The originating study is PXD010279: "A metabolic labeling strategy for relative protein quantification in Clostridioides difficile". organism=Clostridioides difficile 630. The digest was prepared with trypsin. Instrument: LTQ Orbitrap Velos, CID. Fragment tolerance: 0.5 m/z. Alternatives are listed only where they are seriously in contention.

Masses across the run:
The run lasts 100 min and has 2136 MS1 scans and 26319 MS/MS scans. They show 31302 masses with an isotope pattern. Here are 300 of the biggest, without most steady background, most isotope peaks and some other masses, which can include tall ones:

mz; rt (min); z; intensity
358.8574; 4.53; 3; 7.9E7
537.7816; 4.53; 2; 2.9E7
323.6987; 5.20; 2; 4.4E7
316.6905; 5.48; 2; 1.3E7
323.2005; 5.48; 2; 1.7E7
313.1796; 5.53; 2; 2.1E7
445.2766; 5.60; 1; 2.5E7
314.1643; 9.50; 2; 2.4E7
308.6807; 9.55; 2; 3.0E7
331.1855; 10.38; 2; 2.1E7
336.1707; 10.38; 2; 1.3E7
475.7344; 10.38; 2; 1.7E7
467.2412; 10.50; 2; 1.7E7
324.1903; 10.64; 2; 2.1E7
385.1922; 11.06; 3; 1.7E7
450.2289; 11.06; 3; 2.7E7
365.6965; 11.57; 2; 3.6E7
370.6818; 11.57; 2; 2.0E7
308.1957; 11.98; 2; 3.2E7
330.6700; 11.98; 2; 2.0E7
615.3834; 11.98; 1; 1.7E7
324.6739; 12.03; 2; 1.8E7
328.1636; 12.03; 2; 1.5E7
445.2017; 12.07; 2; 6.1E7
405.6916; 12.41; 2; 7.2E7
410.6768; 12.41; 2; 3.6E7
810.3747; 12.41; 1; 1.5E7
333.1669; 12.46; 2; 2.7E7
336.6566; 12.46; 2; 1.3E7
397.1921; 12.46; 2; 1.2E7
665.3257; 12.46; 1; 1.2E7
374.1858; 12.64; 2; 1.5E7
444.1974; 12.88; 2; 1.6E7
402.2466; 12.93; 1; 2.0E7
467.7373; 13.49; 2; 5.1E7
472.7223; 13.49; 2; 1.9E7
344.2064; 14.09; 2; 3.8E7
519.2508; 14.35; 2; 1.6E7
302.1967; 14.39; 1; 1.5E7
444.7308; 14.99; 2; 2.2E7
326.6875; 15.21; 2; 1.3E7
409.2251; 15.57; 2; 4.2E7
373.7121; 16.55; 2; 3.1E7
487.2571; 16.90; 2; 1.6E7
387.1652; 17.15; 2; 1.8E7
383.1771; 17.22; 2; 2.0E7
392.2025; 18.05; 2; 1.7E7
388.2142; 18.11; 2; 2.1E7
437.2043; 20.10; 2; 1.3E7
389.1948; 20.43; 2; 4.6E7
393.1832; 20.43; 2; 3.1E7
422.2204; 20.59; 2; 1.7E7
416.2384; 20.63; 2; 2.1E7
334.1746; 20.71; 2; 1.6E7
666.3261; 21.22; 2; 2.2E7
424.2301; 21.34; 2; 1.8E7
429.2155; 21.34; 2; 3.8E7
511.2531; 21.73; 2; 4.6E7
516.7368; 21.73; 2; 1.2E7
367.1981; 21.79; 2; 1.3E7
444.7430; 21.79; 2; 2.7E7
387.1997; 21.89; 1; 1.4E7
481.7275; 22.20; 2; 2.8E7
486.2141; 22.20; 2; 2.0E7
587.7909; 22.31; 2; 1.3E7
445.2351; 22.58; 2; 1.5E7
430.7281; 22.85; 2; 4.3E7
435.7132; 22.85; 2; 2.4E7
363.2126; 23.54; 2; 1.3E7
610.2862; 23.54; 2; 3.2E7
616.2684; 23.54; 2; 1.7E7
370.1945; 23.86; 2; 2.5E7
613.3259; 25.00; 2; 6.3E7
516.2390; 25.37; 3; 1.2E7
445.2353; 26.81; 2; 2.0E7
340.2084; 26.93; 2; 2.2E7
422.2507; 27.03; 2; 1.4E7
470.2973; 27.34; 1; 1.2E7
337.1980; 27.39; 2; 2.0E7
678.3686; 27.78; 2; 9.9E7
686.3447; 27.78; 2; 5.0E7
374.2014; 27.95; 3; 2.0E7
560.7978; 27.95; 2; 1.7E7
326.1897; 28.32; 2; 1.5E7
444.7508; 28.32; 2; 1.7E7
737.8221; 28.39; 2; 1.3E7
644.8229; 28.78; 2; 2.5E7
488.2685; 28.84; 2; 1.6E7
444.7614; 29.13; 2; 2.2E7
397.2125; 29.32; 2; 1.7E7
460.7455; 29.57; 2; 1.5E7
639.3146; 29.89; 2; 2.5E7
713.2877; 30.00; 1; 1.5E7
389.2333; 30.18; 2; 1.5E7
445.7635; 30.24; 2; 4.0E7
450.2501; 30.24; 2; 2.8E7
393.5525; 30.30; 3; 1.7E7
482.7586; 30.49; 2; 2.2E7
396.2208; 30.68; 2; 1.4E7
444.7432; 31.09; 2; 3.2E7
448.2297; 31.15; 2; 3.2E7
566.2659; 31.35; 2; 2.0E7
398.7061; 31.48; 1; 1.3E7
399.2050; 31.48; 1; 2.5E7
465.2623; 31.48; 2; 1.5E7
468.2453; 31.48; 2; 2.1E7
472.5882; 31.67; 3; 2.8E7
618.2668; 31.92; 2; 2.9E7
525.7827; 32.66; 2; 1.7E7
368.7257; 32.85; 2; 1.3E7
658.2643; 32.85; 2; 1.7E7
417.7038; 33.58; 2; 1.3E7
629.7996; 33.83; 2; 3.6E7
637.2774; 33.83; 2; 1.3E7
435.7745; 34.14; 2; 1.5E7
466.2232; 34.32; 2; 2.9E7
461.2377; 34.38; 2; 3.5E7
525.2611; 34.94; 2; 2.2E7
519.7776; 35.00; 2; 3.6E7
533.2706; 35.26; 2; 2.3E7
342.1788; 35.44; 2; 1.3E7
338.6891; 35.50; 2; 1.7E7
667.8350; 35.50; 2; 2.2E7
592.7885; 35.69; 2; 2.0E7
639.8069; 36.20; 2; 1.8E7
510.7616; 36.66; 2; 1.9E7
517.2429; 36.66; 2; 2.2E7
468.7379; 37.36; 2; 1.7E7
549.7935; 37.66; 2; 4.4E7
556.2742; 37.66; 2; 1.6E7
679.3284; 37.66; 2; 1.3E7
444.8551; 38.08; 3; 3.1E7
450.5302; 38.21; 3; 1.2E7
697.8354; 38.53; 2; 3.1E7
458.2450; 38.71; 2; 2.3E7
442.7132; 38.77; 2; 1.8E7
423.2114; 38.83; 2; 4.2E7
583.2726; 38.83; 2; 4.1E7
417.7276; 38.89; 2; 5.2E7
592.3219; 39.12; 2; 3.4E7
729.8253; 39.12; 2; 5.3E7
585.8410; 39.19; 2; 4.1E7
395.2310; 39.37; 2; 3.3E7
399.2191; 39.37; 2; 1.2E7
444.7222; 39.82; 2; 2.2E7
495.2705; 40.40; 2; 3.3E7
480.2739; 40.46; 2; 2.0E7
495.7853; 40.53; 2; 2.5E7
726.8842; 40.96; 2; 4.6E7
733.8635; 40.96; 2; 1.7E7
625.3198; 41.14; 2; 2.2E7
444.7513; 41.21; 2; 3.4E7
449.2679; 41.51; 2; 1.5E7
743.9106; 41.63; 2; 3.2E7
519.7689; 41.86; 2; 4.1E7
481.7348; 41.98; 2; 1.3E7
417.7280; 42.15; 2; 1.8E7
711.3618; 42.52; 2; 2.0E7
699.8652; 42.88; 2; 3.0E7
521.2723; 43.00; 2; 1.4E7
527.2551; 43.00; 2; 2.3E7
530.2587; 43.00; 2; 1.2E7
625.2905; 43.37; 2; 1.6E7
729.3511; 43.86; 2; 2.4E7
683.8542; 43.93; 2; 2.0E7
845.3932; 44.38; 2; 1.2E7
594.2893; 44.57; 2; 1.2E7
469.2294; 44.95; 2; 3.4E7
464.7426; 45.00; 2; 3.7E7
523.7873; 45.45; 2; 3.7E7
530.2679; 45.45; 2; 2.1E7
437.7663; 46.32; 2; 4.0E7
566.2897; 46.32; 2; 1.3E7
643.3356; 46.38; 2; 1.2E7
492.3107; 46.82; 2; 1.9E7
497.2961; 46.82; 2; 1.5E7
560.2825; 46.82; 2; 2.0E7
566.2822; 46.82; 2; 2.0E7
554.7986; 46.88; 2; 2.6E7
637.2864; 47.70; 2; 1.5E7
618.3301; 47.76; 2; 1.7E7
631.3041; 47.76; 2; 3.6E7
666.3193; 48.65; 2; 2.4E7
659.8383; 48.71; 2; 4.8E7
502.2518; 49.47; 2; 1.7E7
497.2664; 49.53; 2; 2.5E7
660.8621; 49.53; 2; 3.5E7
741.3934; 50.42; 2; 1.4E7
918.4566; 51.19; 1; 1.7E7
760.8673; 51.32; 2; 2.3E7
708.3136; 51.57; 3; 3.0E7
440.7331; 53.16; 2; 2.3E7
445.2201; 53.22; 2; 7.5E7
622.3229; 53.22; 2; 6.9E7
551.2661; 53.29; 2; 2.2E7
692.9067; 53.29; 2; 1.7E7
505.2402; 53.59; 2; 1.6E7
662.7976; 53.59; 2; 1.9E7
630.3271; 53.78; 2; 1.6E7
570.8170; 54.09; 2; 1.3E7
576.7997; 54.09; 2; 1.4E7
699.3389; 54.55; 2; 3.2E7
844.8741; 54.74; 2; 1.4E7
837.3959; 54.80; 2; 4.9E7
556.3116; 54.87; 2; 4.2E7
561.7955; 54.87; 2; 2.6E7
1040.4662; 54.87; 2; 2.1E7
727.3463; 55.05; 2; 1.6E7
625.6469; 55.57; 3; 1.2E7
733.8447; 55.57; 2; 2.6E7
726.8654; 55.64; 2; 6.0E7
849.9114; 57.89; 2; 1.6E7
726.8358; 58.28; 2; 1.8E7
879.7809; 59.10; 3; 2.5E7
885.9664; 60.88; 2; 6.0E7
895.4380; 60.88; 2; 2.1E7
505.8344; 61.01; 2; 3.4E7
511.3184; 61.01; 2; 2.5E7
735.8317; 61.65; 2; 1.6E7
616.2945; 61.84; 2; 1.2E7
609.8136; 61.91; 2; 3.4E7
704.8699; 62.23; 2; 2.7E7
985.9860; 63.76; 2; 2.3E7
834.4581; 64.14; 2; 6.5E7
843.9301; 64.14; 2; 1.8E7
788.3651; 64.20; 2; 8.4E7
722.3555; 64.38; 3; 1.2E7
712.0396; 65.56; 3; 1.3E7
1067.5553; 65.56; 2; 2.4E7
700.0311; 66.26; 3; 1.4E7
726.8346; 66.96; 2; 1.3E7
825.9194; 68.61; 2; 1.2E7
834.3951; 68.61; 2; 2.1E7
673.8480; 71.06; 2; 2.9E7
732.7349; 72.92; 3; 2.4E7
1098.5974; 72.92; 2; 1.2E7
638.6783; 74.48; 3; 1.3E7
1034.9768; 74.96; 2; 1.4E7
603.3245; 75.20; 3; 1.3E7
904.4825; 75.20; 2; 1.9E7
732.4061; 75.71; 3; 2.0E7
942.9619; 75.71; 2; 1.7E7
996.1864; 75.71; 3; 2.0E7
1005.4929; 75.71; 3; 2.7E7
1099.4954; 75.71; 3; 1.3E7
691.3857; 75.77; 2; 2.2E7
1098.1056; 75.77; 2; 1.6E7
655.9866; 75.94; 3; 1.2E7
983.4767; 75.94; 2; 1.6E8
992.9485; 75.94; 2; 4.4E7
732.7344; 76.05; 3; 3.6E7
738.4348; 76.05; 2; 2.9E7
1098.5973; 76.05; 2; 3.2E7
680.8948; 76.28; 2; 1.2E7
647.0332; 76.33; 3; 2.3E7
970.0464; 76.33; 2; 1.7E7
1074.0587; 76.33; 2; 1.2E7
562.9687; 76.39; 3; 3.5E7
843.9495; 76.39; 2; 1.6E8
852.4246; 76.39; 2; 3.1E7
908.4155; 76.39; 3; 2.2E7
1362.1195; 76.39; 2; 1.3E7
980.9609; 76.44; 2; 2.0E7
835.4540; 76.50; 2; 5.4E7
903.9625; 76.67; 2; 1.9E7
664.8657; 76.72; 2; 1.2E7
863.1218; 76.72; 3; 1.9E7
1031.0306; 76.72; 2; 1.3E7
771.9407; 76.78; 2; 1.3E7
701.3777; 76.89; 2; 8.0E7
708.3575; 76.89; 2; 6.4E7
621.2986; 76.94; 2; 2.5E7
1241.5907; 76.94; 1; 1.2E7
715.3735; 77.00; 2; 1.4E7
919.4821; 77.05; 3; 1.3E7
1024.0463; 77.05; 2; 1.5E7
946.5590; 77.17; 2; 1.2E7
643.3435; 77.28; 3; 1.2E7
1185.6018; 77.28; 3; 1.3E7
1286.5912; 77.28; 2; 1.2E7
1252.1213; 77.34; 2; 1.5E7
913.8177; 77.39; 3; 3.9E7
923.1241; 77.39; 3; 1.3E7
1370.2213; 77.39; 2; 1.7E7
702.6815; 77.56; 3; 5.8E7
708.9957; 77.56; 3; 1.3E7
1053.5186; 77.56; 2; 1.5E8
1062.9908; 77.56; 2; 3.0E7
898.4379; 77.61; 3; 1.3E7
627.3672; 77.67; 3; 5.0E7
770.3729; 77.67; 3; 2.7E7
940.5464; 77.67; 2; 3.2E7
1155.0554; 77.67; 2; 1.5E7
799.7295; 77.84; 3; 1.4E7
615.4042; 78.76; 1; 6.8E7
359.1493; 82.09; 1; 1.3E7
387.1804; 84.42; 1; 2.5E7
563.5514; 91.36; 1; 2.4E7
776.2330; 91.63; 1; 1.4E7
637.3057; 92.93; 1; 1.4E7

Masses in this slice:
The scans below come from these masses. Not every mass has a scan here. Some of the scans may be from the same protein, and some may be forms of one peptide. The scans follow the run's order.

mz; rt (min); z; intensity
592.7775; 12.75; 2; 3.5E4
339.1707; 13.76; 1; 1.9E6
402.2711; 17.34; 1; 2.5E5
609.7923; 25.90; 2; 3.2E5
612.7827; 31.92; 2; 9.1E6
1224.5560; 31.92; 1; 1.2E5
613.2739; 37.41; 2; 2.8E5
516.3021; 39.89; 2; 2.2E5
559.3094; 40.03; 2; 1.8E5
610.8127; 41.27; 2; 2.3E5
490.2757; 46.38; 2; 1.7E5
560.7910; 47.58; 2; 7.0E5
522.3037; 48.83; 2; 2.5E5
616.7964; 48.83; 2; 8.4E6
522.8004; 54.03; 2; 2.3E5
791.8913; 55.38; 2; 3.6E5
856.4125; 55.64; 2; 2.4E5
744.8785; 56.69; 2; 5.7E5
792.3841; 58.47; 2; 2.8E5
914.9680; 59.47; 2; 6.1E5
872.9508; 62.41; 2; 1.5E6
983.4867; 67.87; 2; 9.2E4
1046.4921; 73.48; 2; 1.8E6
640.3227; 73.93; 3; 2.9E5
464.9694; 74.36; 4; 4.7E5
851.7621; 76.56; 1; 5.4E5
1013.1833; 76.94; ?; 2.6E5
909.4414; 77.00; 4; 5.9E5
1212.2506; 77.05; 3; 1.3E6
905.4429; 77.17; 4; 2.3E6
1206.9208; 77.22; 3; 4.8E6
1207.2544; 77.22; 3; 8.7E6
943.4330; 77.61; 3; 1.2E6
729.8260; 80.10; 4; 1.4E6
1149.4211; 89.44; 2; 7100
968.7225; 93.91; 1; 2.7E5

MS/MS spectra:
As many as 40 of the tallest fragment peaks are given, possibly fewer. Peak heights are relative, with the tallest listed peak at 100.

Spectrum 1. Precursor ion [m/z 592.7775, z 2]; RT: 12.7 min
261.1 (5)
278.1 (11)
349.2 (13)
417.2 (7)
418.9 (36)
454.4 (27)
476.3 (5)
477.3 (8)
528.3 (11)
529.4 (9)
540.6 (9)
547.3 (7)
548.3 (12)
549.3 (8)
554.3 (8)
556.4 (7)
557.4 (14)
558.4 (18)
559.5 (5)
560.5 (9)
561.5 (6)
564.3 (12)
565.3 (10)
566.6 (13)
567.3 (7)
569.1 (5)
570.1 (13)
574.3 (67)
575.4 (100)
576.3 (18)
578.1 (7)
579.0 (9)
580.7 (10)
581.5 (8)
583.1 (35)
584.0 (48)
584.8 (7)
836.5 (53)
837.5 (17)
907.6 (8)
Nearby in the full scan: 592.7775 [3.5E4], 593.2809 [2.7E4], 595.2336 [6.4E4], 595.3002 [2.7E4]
Proposed peptide: NYAPGQHGQGR [high, 90%]
From: Small ribosomal subunit protein uS4 (rpsD, Q18CI6)
Matched peaks:
  261.1 b2-NH3
  278.1 b2
  349.2 b3
  417.2 y4
  418.9 y8^2
  454.4 y9^2
  477.3 b9^2
  554.3 y5
  584.0 precursor-H2O^2
  836.5 y8
  837.5 y8+i
  907.6 y9

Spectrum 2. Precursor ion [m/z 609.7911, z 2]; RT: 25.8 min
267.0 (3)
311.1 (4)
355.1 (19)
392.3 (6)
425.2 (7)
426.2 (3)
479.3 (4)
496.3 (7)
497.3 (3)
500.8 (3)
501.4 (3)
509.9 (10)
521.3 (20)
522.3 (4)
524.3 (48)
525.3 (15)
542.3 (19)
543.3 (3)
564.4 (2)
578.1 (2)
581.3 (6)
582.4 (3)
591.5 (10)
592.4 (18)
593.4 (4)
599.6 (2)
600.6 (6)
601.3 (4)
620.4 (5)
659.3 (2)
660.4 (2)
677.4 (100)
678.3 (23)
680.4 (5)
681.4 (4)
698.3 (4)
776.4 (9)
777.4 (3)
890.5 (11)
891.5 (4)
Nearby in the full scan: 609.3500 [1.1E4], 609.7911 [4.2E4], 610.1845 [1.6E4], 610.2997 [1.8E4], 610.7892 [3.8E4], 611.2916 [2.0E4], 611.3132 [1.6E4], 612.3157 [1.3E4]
Proposed peptide: EAQNVGVENMK [very high, 99%]
From: Xaa-Pro dipeptidase (proP, Q185M2)
Matched peaks:
  311.1 b3-H2O
  392.3 y3
  425.2 b4-H2O
  509.9 y9^2
  521.3 y4
  522.3 y4+i
  524.3 b5-H2O
  542.3 b5
  543.3 b5+i
  581.3 b6-H2O
  620.4 y5
  659.3 y6-H2O
  660.4 y6-NH3
  677.4 y6
  678.3 y6+i
  680.4 b7-H2O
  698.3 b7
  776.4 y7
  777.4 y7+i
  890.5 y8
  891.5 y8+i

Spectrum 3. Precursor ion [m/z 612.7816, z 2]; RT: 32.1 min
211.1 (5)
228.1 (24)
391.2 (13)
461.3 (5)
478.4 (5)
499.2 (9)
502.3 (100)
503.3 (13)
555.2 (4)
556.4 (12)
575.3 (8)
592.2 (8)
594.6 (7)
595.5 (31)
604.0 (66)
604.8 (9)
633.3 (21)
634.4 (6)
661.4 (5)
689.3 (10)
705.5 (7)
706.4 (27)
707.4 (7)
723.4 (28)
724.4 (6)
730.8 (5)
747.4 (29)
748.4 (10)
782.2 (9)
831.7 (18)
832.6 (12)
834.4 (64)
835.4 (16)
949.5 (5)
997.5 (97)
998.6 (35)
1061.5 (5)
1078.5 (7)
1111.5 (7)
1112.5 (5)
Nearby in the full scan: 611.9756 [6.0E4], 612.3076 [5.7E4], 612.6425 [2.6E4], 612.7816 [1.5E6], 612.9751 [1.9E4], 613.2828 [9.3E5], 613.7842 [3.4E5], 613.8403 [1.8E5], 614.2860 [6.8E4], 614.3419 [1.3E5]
Proposed peptide: LNYSNMPEEK [very high, 99%]
From: Aminotransferase (CD630_36640, Q181R8)
Matched peaks:
  211.1 b2-NH3
  228.1 b2
  391.2 b3
  461.3 b4-NH3
  478.4 b4
  499.2 y8^2
  502.3 y4
  503.3 y4+i
  556.4 y9^2
  575.3 b5-NH3
  592.2 b5
  604.0 precursor-H2O^2
  633.3 y5
  634.4 y5+i
  706.4 b6-NH3
  707.4 b6-NH3+i
  723.4 b6
  724.4 b6+i
  747.4 y6
  748.4 y6+i
  834.4 y7
  835.4 y7+i
  949.5 b8
  997.5 y8
  998.6 y8+i
  1061.5 b9-NH3
  1078.5 b9
  1111.5 y9
  1112.5 y9+i

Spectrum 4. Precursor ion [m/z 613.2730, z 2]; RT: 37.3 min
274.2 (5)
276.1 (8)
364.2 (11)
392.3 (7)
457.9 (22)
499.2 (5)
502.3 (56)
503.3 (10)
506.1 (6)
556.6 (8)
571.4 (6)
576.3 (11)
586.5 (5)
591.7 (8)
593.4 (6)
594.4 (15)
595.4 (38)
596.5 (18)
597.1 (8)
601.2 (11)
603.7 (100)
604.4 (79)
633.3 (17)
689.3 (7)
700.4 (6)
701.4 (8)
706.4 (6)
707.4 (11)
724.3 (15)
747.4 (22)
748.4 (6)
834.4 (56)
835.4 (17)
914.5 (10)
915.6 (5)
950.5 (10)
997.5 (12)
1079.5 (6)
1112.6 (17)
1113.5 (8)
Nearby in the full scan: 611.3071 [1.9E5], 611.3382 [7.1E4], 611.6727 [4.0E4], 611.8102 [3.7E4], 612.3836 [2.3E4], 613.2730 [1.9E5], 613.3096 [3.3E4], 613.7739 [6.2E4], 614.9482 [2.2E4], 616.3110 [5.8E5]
Relative to scan 3, the neutral mass is about 0.98 Da heavier. Recurring here: that scan's y4, y5, y6, y7, y8, y8^2 and y9^2.
Proposed peptide: LN(deam)YSNMPEEK [very high, 99%]
From: Aminotransferase (CD630_36640, Q181R8)
Matched peaks:
  276.1 y2
  364.2 a3
  392.3 b3
  499.2 y8^2
  502.3 y4
  503.3 y4+i
  556.6 y9^2
  576.3 b5-NH3
  593.4 b5
  633.3 y5
  706.4 b6-H2O
  707.4 b6-NH3
  724.3 b6
  747.4 y6
  748.4 y6+i
  834.4 y7
  835.4 y7+i
  950.5 b8
  997.5 y8
  1079.5 b9
  1112.6 y9
  1113.5 y9+i

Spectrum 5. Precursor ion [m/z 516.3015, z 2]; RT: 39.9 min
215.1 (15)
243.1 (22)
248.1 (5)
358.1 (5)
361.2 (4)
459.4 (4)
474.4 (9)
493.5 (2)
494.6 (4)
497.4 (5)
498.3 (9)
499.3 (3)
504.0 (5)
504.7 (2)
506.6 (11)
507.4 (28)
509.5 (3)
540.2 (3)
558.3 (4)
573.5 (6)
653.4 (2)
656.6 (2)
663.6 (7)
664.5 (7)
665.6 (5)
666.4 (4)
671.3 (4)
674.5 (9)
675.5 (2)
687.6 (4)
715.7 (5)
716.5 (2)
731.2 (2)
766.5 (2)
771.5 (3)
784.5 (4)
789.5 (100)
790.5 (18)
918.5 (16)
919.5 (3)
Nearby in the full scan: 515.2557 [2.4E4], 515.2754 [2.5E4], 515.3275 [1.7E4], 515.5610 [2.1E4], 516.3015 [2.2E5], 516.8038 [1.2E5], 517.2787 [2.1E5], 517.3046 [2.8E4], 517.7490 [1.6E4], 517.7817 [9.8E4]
Proposed peptide: IEDTVLITK [very high, 99%]
From: Xaa-Pro dipeptidase (proP, Q185M2)
Matched peaks:
  215.1 a2
  243.1 b2
  248.1 y2
  358.1 b3
  361.2 y3
  459.4 b4
  474.4 y4
  507.4 precursor-H2O^2
  540.2 b5-H2O
  558.3 b5
  573.5 y5
  653.4 b6-H2O
  656.6 y6-H2O
  671.3 b6
  674.5 y6
  675.5 y6+i
  766.5 b7-H2O
  771.5 y7-H2O
  784.5 b7
  789.5 y7
  790.5 y7+i
  918.5 y8
  919.5 y8+i

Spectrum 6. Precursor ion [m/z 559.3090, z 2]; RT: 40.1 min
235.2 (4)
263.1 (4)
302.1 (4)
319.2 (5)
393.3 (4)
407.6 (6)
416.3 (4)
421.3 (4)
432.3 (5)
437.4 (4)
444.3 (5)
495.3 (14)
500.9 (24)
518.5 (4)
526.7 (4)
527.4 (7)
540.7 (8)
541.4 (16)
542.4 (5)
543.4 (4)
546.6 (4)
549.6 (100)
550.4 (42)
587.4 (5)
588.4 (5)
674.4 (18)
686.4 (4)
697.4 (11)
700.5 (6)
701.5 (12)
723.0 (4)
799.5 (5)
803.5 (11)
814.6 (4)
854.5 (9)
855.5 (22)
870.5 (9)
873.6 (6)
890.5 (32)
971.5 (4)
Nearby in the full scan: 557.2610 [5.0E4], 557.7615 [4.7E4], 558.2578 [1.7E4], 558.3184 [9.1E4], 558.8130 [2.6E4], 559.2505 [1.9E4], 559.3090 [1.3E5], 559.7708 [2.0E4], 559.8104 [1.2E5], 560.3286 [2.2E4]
Proposed peptide: AGVSEIELATK [very high, 99%]
From: Xaa-Pro dipeptidase (proP, Q185M2)
Matched peaks:
  319.2 y3
  416.3 a5
  432.3 y4
  444.3 b5
  495.3 y9^2
  674.4 y6
  686.4 b7
  799.5 b8
  803.5 y7
  870.5 b9
  873.6 y8-NH3
  890.5 y8
  971.5 b10

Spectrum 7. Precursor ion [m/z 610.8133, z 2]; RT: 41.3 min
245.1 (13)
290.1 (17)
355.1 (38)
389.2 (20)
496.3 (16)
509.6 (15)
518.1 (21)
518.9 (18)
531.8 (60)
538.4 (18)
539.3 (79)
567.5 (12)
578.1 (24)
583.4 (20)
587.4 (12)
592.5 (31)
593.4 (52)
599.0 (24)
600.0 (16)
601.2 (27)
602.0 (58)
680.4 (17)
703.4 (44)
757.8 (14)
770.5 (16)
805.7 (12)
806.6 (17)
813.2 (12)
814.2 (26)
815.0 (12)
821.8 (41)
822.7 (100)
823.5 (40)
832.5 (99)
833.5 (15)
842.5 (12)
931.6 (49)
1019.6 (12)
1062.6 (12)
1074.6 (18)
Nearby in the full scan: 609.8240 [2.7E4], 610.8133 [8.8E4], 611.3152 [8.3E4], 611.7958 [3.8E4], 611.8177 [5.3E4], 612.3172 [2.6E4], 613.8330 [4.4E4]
Proposed peptide: SAMVESGEGLIK [very high, 99%]
From: Mannitol-1-phosphate 5-dehydrogenase (mtlD, Q185K5)
Matched peaks:
  290.1 b3
  389.2 b4
  518.1 b5
  531.8 y10^2
  567.5 y11^2
  587.4 b6-H2O
  602.0 precursor-H2O^2
  703.4 y7
  832.5 y8
  833.5 y8+i
  931.6 y9
  1062.6 y10
  1074.6 b11

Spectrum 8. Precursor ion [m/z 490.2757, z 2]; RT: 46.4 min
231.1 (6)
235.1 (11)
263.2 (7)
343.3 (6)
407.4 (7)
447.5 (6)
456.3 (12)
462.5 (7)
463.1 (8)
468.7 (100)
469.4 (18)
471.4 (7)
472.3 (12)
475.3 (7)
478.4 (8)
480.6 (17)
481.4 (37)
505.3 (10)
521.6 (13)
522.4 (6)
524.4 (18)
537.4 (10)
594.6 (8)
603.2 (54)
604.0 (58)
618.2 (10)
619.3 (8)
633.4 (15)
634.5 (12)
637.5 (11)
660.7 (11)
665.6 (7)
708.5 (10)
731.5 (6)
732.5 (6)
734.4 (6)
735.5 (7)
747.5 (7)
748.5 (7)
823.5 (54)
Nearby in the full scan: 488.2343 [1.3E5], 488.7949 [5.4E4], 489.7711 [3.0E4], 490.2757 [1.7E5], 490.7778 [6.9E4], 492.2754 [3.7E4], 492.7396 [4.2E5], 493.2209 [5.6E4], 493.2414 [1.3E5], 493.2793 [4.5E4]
Proposed peptide: GVDALYLTK [very high, 99%]
From: Xaa-Pro dipeptidase (proP, Q185M2)
Matched peaks:
  231.1 y2-NH3
  456.3 b5
  481.4 precursor-H2O^2
  524.4 y4
  637.5 y5
  708.5 y6
  732.5 b7
  823.5 y7

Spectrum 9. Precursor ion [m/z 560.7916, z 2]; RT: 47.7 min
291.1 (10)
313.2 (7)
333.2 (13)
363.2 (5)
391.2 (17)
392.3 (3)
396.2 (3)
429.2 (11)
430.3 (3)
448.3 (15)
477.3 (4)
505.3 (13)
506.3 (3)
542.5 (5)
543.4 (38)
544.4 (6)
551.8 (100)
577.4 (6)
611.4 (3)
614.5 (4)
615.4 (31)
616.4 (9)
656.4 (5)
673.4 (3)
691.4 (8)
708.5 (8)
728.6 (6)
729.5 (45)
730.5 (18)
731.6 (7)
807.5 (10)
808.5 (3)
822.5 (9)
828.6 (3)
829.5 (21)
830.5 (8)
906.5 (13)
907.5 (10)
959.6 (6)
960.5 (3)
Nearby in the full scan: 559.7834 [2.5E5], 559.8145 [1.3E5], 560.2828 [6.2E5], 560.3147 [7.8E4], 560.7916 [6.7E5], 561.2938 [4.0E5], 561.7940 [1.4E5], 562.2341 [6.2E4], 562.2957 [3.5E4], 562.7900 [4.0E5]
Proposed peptide: QGINFIDSAR [moderate, 80%]; alternatively anything else [very low, 20%]
From: Aldo/keto reductase putative ferredoxin (CD630_05610, Q189A3), if the peptide is right
Matched peaks:
  333.2 y3
  396.2 b4-NH3
  448.3 y4
  542.5 b5-H2O
  543.4 b5-NH3 or y5-H2O
  551.8 precursor-H2O^2
  656.4 b6-NH3
  673.4 b6
  691.4 y6-NH3
  708.5 y6
  822.5 y7

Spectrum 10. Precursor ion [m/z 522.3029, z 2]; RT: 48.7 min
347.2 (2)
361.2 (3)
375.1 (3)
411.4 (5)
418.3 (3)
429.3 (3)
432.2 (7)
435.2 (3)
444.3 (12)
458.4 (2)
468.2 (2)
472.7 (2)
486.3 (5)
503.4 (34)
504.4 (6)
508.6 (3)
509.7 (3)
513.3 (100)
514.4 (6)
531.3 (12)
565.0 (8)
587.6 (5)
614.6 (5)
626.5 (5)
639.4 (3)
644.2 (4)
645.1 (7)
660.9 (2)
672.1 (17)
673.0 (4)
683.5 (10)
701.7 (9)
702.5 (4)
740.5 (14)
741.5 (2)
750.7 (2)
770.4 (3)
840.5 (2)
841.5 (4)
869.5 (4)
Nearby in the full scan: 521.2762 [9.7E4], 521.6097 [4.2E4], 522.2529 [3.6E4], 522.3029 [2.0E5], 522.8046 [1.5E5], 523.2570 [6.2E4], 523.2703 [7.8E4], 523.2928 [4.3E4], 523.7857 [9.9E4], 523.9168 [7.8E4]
Proposed peptide: VGFGGIPIQR [very high, 99%]
From: Aldo/keto reductase putative ferredoxin (CD630_05610, Q189A3)
Matched peaks:
  361.2 b4
  418.3 b5
  444.3 y8^2
  531.3 b6
  626.5 y5
  683.5 y6
  740.5 y7
  741.5 b8
  841.5 a9
  869.5 b9

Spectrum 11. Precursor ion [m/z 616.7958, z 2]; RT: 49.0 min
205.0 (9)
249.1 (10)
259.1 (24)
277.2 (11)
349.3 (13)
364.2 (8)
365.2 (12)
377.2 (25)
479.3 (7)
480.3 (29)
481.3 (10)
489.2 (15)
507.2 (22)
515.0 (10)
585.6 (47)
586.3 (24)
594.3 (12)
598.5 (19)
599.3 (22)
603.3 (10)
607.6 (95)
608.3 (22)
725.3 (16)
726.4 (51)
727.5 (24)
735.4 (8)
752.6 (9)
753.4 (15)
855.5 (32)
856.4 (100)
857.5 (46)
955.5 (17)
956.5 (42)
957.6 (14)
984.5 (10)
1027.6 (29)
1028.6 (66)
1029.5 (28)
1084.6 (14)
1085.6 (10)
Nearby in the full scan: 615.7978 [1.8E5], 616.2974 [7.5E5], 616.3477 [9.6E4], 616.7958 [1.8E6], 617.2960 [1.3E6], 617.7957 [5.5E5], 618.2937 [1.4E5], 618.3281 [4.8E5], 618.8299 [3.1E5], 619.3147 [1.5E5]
Proposed peptide: no reliable match

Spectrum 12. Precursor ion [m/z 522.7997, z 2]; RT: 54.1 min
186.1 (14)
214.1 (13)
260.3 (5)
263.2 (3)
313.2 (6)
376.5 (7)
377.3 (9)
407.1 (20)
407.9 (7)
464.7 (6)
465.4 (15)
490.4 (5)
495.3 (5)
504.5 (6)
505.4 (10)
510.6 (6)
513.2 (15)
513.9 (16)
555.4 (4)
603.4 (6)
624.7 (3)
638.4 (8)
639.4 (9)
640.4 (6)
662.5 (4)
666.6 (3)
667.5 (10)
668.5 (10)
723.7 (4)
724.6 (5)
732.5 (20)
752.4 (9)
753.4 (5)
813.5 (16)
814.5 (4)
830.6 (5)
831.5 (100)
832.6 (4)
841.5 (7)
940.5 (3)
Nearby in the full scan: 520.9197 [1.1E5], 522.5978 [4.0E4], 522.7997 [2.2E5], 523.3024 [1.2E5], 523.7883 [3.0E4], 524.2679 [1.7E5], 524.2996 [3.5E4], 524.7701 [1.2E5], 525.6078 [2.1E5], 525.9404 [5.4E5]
Proposed peptide: NVVELLETK [very high, 99%]
From: Xaa-Pro dipeptidase (proP, Q185M2)
Matched peaks:
  186.1 a2
  214.1 b2
  313.2 b3
  377.3 y3
  490.4 y4
  513.9 precursor-H2O^2
  555.4 b5
  603.4 y5
  668.5 b6
  732.5 y6
  813.5 y7-H2O
  831.5 y7
  832.6 y7+i

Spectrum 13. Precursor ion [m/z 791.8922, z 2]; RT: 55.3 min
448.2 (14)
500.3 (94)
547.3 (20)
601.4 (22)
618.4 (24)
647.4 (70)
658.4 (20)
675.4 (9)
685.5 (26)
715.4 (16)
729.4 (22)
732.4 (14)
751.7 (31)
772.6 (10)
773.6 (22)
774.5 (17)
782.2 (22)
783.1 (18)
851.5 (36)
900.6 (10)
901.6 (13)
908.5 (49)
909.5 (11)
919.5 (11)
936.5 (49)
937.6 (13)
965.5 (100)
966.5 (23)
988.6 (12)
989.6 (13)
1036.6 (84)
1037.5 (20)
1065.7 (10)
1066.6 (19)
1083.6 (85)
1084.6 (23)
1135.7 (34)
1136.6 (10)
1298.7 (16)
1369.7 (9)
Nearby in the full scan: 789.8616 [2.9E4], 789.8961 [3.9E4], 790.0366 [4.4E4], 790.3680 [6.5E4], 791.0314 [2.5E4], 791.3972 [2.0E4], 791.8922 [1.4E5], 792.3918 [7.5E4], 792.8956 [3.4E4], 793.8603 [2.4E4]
Proposed peptide: NVAYVAGGGFFPNGGR [very high, 99%]
From: Aminotransferase (CD630_36640, Q181R8)
Matched peaks:
  448.2 b4
  500.3 y5
  547.3 b5
  601.4 b6-NH3
  618.4 b6
  647.4 y6
  658.4 b7-NH3
  675.4 b7
  685.5 y14^2
  715.4 b8-NH3
  732.4 b8
  851.5 y8
  908.5 y9
  909.5 y9+i
  919.5 b10-NH3
  936.5 b10
  937.6 b10+i
  965.5 y10
  966.5 y10+i
  1036.6 y11
  1037.5 y11+i
  1065.7 b11-H2O
  1066.6 b11-NH3
  1083.6 b11
  1084.6 b11+i
  1135.7 y12
  1136.6 y12+i
  1298.7 y13
  1369.7 y14

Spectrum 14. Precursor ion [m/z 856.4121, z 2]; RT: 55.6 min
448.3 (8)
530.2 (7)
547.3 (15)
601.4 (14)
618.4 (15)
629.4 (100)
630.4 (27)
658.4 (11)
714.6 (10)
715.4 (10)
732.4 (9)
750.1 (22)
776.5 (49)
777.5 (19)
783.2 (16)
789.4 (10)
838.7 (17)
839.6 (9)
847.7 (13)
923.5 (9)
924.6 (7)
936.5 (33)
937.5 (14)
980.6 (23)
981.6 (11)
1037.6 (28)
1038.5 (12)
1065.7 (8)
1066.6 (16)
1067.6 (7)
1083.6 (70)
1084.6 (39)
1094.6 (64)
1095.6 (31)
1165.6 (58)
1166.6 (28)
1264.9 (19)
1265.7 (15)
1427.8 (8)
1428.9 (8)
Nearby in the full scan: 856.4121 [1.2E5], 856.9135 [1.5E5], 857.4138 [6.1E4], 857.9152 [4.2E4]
Against scan 13, this peptide measures about 129.04 Da heavier. Shared peaks include scan 13's b4, b5, b6, b8, b10 and b11. Shifted by that mass: scan 13's y5 to 629.4 (y6 here), y6 to 776.5 (y7 here), y8 to 980.6 (y9 here), y9 to 1037.6 (y10 here), y10 to 1094.6 (y11 here).
Proposed peptide: NVAYVAGGGFFPNGGRE [very high, 99%]
From: Aminotransferase (CD630_36640, Q181R8)
Matched peaks:
  448.3 b4
  530.2 b5-NH3
  547.3 b5
  601.4 b6-NH3
  618.4 b6
  629.4 y6
  630.4 y6+i
  658.4 b7-NH3
  714.6 y14^2
  732.4 b8
  750.1 y15^2
  776.5 y7
  777.5 y7+i
  783.2 b16^2
  789.4 b9
  847.7 precursor-H2O^2
  923.5 y8
  924.6 y8+i
  936.5 b10
  937.5 b10+i
  980.6 y9
  981.6 y9+i
  1037.6 y10
  1038.5 y10+i
  1065.7 b11-H2O
  1066.6 b11-NH3
  1067.6 b11-NH3+i
  1083.6 b11
  1084.6 b11+i
  1094.6 y11
  1095.6 y11+i
  1165.6 y12
  1166.6 y12+i
  1264.9 y13
  1265.7 y13+i
  1427.8 y14
  1428.9 y14+i

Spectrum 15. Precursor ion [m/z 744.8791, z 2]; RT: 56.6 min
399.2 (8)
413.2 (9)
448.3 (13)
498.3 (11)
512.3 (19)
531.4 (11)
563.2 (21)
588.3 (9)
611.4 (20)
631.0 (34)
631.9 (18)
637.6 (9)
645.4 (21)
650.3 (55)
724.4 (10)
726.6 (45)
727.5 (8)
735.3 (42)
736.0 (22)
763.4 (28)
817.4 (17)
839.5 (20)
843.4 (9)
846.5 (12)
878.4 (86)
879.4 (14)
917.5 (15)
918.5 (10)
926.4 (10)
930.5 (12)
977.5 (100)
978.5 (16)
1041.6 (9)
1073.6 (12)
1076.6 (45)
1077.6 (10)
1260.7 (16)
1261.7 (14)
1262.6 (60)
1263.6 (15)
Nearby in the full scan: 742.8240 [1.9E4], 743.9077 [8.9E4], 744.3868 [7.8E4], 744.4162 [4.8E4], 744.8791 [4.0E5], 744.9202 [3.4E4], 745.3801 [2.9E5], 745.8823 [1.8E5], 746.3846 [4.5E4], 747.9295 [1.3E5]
Proposed peptide: LIGEVVDLSDEGSR [very high, 99%]
From: S-adenosylmethionine:tRNA ribosyltransferase-isomerase (queA, Q183N9)
Matched peaks:
  413.2 b4
  448.3 y4
  512.3 b5
  563.2 y5
  611.4 b6
  650.3 y6
  726.6 b7
  727.5 b7+i
  736.0 precursor-H2O^2
  763.4 y7
  839.5 b8
  878.4 y8
  879.4 y8+i
  977.5 y9
  978.5 y9+i
  1041.6 b10
  1076.6 y10
  1077.6 y10+i
  1262.6 y12
  1263.6 y12+i

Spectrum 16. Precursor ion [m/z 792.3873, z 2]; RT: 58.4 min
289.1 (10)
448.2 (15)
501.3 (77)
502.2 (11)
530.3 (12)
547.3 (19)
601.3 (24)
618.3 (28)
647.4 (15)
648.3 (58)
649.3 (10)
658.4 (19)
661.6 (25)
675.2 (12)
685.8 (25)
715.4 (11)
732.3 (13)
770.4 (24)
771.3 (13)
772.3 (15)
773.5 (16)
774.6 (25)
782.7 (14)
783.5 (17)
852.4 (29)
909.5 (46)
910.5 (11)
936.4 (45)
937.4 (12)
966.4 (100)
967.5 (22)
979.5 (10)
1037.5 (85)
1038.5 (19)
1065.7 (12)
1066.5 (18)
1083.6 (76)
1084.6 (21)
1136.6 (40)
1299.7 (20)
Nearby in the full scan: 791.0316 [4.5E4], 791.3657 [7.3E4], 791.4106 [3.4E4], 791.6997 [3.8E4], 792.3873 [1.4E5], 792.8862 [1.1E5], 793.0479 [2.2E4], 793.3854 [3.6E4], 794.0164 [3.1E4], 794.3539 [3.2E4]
Against scan 13, this peptide measures about 0.99 Da heavier. The peaks in common include that scan's b4, b5, b6, b8, b10 and b11.
Proposed peptide: NVAYVAGGGFFPN(deam)GGR [high, 95%]
From: Aminotransferase (CD630_36640, Q181R8)
Matched peaks:
  289.1 y3
  448.2 b4
  501.3 y5
  502.2 y5+i
  530.3 b5-NH3
  547.3 b5
  601.3 b6-NH3
  618.3 b6
  647.4 a7
  648.3 y6
  649.3 y6+i
  658.4 b7-NH3
  715.4 b8-NH3
  732.3 b8
  772.3 b9-NH3
  783.5 precursor-H2O^2
  852.4 y8
  909.5 y9
  910.5 y9+i
  936.4 b10
  937.4 b10+i
  966.4 y10
  967.5 y10+i
  1037.5 y11
  1038.5 y11+i
  1066.5 b11-NH3
  1083.6 b11
  1084.6 b11+i
  1136.6 y12
  1299.7 y13

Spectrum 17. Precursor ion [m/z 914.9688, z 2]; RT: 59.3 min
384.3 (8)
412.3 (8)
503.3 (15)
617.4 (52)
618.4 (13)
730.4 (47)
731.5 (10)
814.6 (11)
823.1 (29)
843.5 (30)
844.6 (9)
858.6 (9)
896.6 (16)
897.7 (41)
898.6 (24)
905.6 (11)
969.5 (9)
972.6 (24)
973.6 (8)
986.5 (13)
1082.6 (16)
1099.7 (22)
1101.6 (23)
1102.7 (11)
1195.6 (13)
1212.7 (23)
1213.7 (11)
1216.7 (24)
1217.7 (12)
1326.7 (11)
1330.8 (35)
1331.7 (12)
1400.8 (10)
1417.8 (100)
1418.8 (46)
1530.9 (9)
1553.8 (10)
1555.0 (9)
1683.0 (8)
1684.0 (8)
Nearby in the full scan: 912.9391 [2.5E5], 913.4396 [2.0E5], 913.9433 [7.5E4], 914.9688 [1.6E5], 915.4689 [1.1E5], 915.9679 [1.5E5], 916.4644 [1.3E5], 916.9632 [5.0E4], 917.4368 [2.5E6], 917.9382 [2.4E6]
Proposed peptide: IANISNDEELLNNIEK [low, 50%]; alternatively IANISNDEEILNNIEK [low, 50%]
I/L variants: identical fragment masses.
From: Mannitol-1-phosphate 5-dehydrogenase (mtlD, Q185K5)
Matched peaks (best match):
  384.3 a4
  412.3 b4
  503.3 y4
  617.4 y5
  618.4 y5+i
  730.4 y6
  731.5 y6+i
  823.1 y14^2
  843.5 y7
  844.6 y7+i
  858.6 y15^2
  969.5 b9-NH3
  972.6 y8
  973.6 y8+i
  986.5 b9
  1082.6 b10-NH3
  1099.7 b10
  1101.6 y9
  1102.7 y9+i
  1195.6 b11-NH3
  1212.7 b11
  1213.7 b11+i
  1216.7 y10
  1217.7 y10+i
  1326.7 b12
  1330.8 y11
  1331.7 y11+i
  1400.8 y12-NH3
  1417.8 y12
  1418.8 y12+i
  1530.9 y13
  1553.8 b14
  1555.0 b14+i
  1683.0 b15
  1684.0 b15+i

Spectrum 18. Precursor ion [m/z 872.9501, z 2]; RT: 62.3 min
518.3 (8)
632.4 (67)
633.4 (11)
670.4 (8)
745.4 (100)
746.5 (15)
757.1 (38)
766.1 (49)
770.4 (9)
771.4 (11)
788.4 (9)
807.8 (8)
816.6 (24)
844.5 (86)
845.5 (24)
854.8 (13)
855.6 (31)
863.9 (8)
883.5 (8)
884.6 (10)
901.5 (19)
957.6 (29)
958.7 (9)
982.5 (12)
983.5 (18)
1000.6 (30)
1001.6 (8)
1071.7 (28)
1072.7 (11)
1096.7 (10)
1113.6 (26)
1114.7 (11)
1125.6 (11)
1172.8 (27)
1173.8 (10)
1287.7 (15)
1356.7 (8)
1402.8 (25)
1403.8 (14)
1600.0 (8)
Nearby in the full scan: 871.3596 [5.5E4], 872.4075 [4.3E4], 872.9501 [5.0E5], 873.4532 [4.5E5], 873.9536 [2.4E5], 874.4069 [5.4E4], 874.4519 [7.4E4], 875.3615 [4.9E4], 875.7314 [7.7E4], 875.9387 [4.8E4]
Proposed peptide: ITQDDTNLVINELEK [very high, 99%]
From: Aldo/keto reductase putative ferredoxin (CD630_05610, Q189A3)
Matched peaks:
  518.3 y4
  632.4 y5
  633.4 y5+i
  745.4 y6
  746.5 y6+i
  757.1 y13-H2O^2
  766.1 y13^2
  770.4 b7-H2O
  771.4 b7-NH3
  788.4 b7
  816.6 y14^2
  844.5 y7
  845.5 y7+i
  863.9 precursor-H2O^2
  883.5 b8-H2O
  901.5 b8
  957.6 y8
  958.7 y8+i
  982.5 b9-H2O
  983.5 b9-NH3
  1000.6 b9
  1001.6 b9+i
  1071.7 y9
  1072.7 y9+i
  1096.7 b10-NH3
  1113.6 b10
  1114.7 b10+i
  1172.8 y10
  1173.8 y10+i
  1287.7 y11
  1356.7 b12
  1402.8 y12
  1403.8 y12+i

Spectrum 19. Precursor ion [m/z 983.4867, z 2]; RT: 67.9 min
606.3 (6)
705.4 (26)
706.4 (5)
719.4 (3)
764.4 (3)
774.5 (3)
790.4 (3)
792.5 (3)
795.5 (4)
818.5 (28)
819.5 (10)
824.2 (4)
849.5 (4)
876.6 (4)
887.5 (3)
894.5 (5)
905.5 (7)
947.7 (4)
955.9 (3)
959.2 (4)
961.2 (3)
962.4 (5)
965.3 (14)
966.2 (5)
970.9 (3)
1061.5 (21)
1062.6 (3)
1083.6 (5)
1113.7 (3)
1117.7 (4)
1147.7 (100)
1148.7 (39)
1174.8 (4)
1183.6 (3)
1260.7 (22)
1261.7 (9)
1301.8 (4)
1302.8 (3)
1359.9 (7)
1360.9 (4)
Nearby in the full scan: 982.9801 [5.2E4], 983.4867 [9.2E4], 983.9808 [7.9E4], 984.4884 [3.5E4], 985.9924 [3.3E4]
Proposed peptide: DYIDVVIPGM(ox)ESVEQVR as its M+1 isotope [low, 60%]; alternatively anything else [low, 40%]
From: Aldo/keto reductase putative ferredoxin (CD630_05610, Q189A3), if the peptide is right
Matched peaks:
  606.3 b5
  705.4 b6
  706.4 b6+i
  790.4 a7
  818.5 b7
  819.5 b7+i
  1147.7 y10
  1148.7 y10+i
  1260.7 y11
  1261.7 y11+i
  1359.9 y12
  1360.9 y12+i

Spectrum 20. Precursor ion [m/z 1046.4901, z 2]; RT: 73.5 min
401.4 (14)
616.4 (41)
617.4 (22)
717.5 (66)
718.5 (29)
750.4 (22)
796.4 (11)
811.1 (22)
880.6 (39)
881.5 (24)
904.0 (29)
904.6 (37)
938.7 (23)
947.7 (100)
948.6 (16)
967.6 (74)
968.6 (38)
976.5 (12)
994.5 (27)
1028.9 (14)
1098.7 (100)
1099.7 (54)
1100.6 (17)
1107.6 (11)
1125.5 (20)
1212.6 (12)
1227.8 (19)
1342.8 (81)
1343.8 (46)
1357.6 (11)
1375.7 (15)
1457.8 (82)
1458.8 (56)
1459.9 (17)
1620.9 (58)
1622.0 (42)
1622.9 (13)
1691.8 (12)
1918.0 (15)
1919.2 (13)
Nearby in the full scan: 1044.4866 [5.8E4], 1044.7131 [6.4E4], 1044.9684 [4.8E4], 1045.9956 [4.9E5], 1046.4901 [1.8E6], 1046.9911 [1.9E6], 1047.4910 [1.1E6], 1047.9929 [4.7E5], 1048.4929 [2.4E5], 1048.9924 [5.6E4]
Proposed peptide: unassigned

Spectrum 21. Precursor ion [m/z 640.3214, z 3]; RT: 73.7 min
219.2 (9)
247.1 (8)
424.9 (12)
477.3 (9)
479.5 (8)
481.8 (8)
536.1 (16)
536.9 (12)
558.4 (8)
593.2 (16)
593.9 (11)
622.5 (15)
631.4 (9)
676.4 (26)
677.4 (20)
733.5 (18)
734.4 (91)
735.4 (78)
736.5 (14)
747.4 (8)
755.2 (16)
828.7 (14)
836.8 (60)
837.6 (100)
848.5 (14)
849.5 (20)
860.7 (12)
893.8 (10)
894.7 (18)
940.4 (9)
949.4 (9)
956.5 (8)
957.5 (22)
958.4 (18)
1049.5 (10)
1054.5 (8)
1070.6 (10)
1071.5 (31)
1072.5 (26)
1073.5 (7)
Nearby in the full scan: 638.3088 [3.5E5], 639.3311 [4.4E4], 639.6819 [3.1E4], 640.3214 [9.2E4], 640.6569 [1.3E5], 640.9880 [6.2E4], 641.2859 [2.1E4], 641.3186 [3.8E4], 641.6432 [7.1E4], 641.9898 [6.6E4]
Proposed peptide: M(ox)DNSRDLNLDGIIAEVK [very low, 35%]; alternatively anything else [moderate, 65%]
Matched peaks:
  424.9 b7^2
  479.5 y9^2
  481.8 b8^2
  593.2 y11^2
  837.6 b15^2
  848.5 b7
  957.5 y9
  1054.5 y10-NH3
  1071.5 y10
  1072.5 y10+i

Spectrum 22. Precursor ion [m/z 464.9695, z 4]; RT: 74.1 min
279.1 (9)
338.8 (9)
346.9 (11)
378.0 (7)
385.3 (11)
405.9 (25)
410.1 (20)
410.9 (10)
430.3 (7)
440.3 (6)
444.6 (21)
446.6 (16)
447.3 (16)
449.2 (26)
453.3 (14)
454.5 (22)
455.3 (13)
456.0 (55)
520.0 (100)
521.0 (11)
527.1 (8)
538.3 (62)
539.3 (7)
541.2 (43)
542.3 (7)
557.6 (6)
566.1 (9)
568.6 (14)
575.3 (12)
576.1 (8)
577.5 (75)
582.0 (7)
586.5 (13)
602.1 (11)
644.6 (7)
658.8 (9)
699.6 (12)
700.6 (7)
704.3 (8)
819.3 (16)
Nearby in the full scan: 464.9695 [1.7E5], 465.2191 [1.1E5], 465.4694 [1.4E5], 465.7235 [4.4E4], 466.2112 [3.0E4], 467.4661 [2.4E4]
Proposed peptide: FMDM(ox)YDLDAHVDKIK [low, 60%]; alternatively FM(ox)DMYDLDAHVDKIK [very low, 30%]
Localization is not certain.
From: Aminotransferase (CD630_36640, Q181R8)
Matched peaks (best match):
  279.1 b2
  385.3 y10^3
  405.9 y7^2
  520.0 y9^2
  527.1 y13^3
  541.2 b4
  542.3 b4+i
  577.5 y10^2
  602.1 y5
  658.8 y11^2
  704.3 b5
  819.3 b6

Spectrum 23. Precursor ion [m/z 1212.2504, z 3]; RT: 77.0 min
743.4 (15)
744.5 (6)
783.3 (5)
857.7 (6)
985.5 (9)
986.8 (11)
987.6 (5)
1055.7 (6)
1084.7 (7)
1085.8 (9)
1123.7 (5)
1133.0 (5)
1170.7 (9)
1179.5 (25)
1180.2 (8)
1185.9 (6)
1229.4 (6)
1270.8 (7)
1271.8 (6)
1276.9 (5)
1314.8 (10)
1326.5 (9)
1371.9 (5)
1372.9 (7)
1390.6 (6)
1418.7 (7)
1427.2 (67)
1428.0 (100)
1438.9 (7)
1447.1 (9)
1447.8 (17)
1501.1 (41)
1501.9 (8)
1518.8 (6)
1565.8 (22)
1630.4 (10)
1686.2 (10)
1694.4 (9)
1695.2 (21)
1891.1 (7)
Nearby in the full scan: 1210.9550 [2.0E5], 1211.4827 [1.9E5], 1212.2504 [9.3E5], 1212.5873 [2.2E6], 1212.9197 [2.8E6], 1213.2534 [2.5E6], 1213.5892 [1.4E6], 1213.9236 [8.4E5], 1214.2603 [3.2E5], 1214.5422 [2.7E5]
Proposed peptide: TM(ox)EEEFPEGLVFTHPEGGLFTWVELPSNLNAK [high, 90%]
From: Aminotransferase (CD630_36640, Q181R8)
Matched peaks:
  743.4 y7
  744.5 y7+i
  783.3 b6
  985.5 y9
  986.8 y18^2
  1084.7 y10
  1179.5 b10
  1270.8 y11
  1271.8 y11+i
  1371.9 y12
  1427.2 y26^2
  1447.1 b25^2
  1518.8 y13

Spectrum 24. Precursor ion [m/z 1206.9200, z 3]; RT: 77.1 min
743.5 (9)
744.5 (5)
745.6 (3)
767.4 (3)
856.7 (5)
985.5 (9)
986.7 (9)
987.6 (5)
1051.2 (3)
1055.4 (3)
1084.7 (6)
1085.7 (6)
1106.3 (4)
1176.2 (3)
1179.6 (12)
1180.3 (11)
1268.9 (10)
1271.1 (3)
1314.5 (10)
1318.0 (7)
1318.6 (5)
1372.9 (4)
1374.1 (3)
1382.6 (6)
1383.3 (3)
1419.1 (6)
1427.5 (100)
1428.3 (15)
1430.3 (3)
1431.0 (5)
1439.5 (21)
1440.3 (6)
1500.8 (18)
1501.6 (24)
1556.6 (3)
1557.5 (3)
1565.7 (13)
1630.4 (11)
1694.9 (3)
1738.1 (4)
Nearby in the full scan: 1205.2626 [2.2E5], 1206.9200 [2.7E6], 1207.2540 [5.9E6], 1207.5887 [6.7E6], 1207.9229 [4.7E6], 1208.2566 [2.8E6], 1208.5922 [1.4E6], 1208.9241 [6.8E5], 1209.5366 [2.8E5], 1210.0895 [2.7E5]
Against scan 23, this peptide measures about 15.99 Da lighter. The peaks in common include that scan's y7, y9, y10 and y18^2. Moved by the same mass: scan 23's b6 to 767.4.
Proposed peptide: TMEEEFPEGLVFTHPEGGLFTWVELPSNLNAK [high, 90%]
From: Aminotransferase (CD630_36640, Q181R8)
Matched peaks:
  743.5 y7
  744.5 y7+i
  767.4 b6
  856.7 y8
  985.5 y9
  986.7 y18^2
  1051.2 b19^2
  1055.4 y19^2
  1084.7 y10
  1318.0 b23^2
  1500.8 y13-H2O or y27^2

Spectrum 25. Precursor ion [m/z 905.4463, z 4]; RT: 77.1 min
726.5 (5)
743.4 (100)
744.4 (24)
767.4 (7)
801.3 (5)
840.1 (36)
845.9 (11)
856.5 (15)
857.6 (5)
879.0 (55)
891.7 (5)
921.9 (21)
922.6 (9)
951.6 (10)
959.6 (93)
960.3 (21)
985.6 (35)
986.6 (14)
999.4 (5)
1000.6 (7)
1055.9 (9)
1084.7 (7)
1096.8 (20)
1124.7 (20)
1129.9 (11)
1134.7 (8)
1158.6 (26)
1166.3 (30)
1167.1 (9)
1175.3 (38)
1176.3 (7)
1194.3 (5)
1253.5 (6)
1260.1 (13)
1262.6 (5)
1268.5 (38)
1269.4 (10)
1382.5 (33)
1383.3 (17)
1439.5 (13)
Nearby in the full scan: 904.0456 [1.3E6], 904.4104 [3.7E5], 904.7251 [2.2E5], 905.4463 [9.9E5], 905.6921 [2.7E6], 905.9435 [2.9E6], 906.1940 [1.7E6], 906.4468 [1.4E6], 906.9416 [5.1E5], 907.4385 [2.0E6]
Same neutral mass as scan 24, in a different charge state and at about the same time. Shared peaks include that scan's b6, y7, y8, y9 and y10.
Proposed peptide: TMEEEFPEGLVFTHPEGGLFTWVELPSNLNAK [high, 90%]
From: Aminotransferase (CD630_36640, Q181R8)
Matched peaks:
  726.5 y7-NH3
  743.4 y7
  744.4 y7+i
  767.4 b6
  856.5 y8
  857.6 y8+i
  951.6 y26^3
  985.6 y9
  1000.6 y27^3
  1084.7 y10
  1124.7 b20^2
  1129.9 y30^3
  1166.3 b21-H2O^2
  1175.3 b21^2
  1262.6 b11
  1268.5 b22^2
  1382.5 b24^2

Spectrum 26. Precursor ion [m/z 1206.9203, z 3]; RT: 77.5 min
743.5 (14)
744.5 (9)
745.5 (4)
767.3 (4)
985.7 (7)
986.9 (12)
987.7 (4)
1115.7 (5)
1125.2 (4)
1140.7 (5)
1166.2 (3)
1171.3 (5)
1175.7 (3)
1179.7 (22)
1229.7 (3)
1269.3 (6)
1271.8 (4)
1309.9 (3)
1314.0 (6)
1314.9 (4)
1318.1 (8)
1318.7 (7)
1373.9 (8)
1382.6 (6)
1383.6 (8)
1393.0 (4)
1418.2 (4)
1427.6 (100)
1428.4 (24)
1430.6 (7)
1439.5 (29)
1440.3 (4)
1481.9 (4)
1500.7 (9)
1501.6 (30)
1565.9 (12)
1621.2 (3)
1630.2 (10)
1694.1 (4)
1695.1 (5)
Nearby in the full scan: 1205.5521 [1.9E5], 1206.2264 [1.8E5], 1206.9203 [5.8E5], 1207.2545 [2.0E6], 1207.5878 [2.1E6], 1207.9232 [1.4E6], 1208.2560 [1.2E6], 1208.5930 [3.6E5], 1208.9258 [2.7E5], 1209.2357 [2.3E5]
Same precursor as scan 24 and at about the same time. The peaks in common include scan 24's b6, b23^2, y7 and y18^2.
Proposed peptide: TMEEEFPEGLVFTHPEGGLFTWVELPSNLNAK [high, 90%]
From: Aminotransferase (CD630_36640, Q181R8)
Matched peaks:
  743.5 y7
  767.3 b6
  986.9 y18^2
  1115.7 b20-H2O^2
  1166.2 b21-H2O^2
  1314.0 y24^2
  1318.1 b23^2
  1500.7 y13-H2O or y27^2
  1501.6 y13-NH3
  1694.1 y30^2

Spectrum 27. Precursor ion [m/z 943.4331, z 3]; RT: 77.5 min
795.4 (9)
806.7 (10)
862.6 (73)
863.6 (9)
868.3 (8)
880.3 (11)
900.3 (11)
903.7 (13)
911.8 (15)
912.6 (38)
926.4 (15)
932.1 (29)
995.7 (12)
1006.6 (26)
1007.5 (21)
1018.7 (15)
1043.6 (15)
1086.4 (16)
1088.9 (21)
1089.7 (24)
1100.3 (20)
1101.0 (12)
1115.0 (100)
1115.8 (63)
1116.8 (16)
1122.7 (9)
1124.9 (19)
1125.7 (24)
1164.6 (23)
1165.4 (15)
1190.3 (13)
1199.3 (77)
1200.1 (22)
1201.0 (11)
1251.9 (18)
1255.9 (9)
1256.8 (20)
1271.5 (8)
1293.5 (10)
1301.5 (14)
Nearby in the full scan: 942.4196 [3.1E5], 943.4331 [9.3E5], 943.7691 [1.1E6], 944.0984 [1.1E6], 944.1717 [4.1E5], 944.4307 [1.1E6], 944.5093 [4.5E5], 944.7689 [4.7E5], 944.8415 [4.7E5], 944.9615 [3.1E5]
Proposed peptide: unknown

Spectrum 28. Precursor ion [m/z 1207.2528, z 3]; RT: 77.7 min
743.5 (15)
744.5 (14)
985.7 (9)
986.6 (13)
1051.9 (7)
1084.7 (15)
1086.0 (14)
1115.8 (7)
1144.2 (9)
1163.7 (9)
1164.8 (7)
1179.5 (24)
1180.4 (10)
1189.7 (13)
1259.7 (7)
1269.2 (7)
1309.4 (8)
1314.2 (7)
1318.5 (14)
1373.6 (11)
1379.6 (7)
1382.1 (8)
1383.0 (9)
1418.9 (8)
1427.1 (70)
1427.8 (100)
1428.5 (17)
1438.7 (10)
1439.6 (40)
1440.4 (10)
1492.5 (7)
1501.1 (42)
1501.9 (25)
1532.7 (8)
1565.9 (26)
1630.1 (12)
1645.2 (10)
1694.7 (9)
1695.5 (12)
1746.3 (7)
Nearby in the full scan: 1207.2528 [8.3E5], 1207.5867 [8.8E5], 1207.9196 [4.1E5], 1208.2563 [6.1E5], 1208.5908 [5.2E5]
Proposed peptide: TMEEEFPEGLVFTHPEGGLFTWVELPSN(deam)LNAK [very low, 20%]; alternatively TMEEEFPEGLVFTHPEGGLFTWVELPSNLN(deam)AK [very low, 15%]; alternatively TMEEEFPEGLVFTHPEGGLFTWVELPSNLNAK as its M+1 isotope [very low, 15%]; alternatively anything else [low, 50%]
From: Aminotransferase (CD630_36640, Q181R8), if the peptide is right
Matched peaks (best match):
  985.7 b18-H2O^2
  986.6 y9
  1115.8 b20-H2O^2
  1163.7 b10
  1164.8 b10+i
  1179.5 y21^2
  1314.2 y24^2
  1427.1 y26^2
  1438.7 b25^2
  1501.1 y27^2
  1630.1 y29^2
  1645.2 b29^2
  1694.7 y30^2

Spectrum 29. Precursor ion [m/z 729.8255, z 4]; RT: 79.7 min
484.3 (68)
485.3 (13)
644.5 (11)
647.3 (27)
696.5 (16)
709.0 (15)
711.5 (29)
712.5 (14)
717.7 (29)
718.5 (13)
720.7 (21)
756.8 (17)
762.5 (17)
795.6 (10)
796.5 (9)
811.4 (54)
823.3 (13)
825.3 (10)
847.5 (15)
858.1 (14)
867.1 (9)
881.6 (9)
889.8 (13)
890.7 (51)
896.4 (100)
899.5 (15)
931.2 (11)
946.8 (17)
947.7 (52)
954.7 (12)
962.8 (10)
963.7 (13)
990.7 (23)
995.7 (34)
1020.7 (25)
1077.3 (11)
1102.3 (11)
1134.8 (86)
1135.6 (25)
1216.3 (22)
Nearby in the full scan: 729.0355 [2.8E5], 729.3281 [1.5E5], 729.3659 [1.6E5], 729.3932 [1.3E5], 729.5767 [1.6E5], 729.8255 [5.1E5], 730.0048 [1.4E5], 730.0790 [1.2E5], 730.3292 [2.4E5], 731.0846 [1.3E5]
Proposed peptide: not identified

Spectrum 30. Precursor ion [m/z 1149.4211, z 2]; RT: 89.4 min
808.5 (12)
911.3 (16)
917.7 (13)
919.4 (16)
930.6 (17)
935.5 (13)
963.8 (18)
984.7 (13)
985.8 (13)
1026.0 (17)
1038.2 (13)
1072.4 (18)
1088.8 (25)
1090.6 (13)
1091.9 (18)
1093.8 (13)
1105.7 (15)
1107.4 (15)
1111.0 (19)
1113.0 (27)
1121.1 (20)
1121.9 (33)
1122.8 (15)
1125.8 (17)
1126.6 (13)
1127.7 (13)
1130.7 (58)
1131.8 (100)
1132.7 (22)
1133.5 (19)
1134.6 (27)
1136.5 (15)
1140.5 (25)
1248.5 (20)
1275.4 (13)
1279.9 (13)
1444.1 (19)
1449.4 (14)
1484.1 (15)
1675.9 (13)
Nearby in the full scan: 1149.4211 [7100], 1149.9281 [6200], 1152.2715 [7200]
Proposed peptide: unidentified

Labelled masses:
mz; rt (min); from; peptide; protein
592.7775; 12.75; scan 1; NYAPGQHGQGR; rpsD
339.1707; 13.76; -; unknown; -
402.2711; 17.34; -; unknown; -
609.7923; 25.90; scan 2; EAQNVGVENMK; proP
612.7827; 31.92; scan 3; LNYSNMPEEK; Aminotransferase (Q181R8)
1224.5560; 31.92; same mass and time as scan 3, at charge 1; LNYSNMPEEK; Aminotransferase (Q181R8)
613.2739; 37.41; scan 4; LN(deam)YSNMPEEK; Aminotransferase (Q181R8)
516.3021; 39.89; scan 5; IEDTVLITK; proP
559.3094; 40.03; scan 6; AGVSEIELATK; proP
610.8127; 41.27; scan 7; SAMVESGEGLIK; mtlD
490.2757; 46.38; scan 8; GVDALYLTK; proP
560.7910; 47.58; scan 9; QGINFIDSAR (uncertain); Aldo/keto reductase putative ferredoxin (Q189A3), if the peptide is right
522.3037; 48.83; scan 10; VGFGGIPIQR; Aldo/keto reductase putative ferredoxin (Q189A3)
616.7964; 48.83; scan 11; unknown; -
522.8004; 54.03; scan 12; NVVELLETK; proP
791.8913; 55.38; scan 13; NVAYVAGGGFFPNGGR; Aminotransferase (Q181R8)
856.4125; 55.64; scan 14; NVAYVAGGGFFPNGGRE; Aminotransferase (Q181R8)
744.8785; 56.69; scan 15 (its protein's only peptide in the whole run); LIGEVVDLSDEGSR; queA (rests on one peptide)
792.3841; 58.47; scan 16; NVAYVAGGGFFPN(deam)GGR; Aminotransferase (Q181R8)
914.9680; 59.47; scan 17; IANISNDEELLNNIEK (I or L uncertain); mtlD
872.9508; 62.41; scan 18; ITQDDTNLVINELEK; Aldo/keto reductase putative ferredoxin (Q189A3)
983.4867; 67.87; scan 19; DYIDVVIPGM(ox)ESVEQVR as its M+1 isotope (uncertain); Aldo/keto reductase putative ferredoxin (Q189A3), if the peptide is right
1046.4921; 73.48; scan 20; unknown; -
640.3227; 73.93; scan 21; M(ox)DNSRDLNLDGIIAEVK (only a guess); -
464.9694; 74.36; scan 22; FMDM(ox)YDLDAHVDKIK (site uncertain); Aminotransferase (Q181R8)
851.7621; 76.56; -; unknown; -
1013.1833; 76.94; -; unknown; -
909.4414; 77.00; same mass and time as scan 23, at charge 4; TM(ox)EEEFPEGLVFTHPEGGLFTWVELPSNLNAK; Aminotransferase (Q181R8)
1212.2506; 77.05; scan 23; TM(ox)EEEFPEGLVFTHPEGGLFTWVELPSNLNAK; Aminotransferase (Q181R8)
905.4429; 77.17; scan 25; TMEEEFPEGLVFTHPEGGLFTWVELPSNLNAK; Aminotransferase (Q181R8)
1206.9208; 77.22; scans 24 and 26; TMEEEFPEGLVFTHPEGGLFTWVELPSNLNAK; Aminotransferase (Q181R8)
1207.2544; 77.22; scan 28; TMEEEFPEGLVFTHPEGGLFTWVELPSN(deam)LNAK (only a guess); Aminotransferase (Q181R8), if the peptide is right
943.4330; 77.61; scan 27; unknown; -
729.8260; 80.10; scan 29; unknown; -
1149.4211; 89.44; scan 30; unknown; -
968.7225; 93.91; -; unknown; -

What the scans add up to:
- Scans 2, 5, 6, 8 and 12: 5 peptides of Xaa-Pro dipeptidase (proP, Q185M2). These scans cover residues 6-23, 162-172, 252-262 and 333-341 of its 359 residues.
- Scans 3, 4, 13, 14, 16, 22, 23, 24, 25 and 26: 5 peptides of Aminotransferase (CD630_36640, Q181R8). These scans cover residues 280-294, 307-338, 348-364 and 369-378 of its 398 residues. Scan 28 may belong here too.
- Scans 7 and 17: 2 peptides of Mannitol-1-phosphate 5-dehydrogenase (mtlD, Q185K5). These scans cover residues 249-260 and 360-375 of its 383 residues.
- Scans 10 and 18: 2 peptides of Aldo/keto reductase putative ferredoxin (CD630_05610, Q189A3). These scans cover residues 14-38 of its 331 residues. Scans 9 and 19 may belong here too.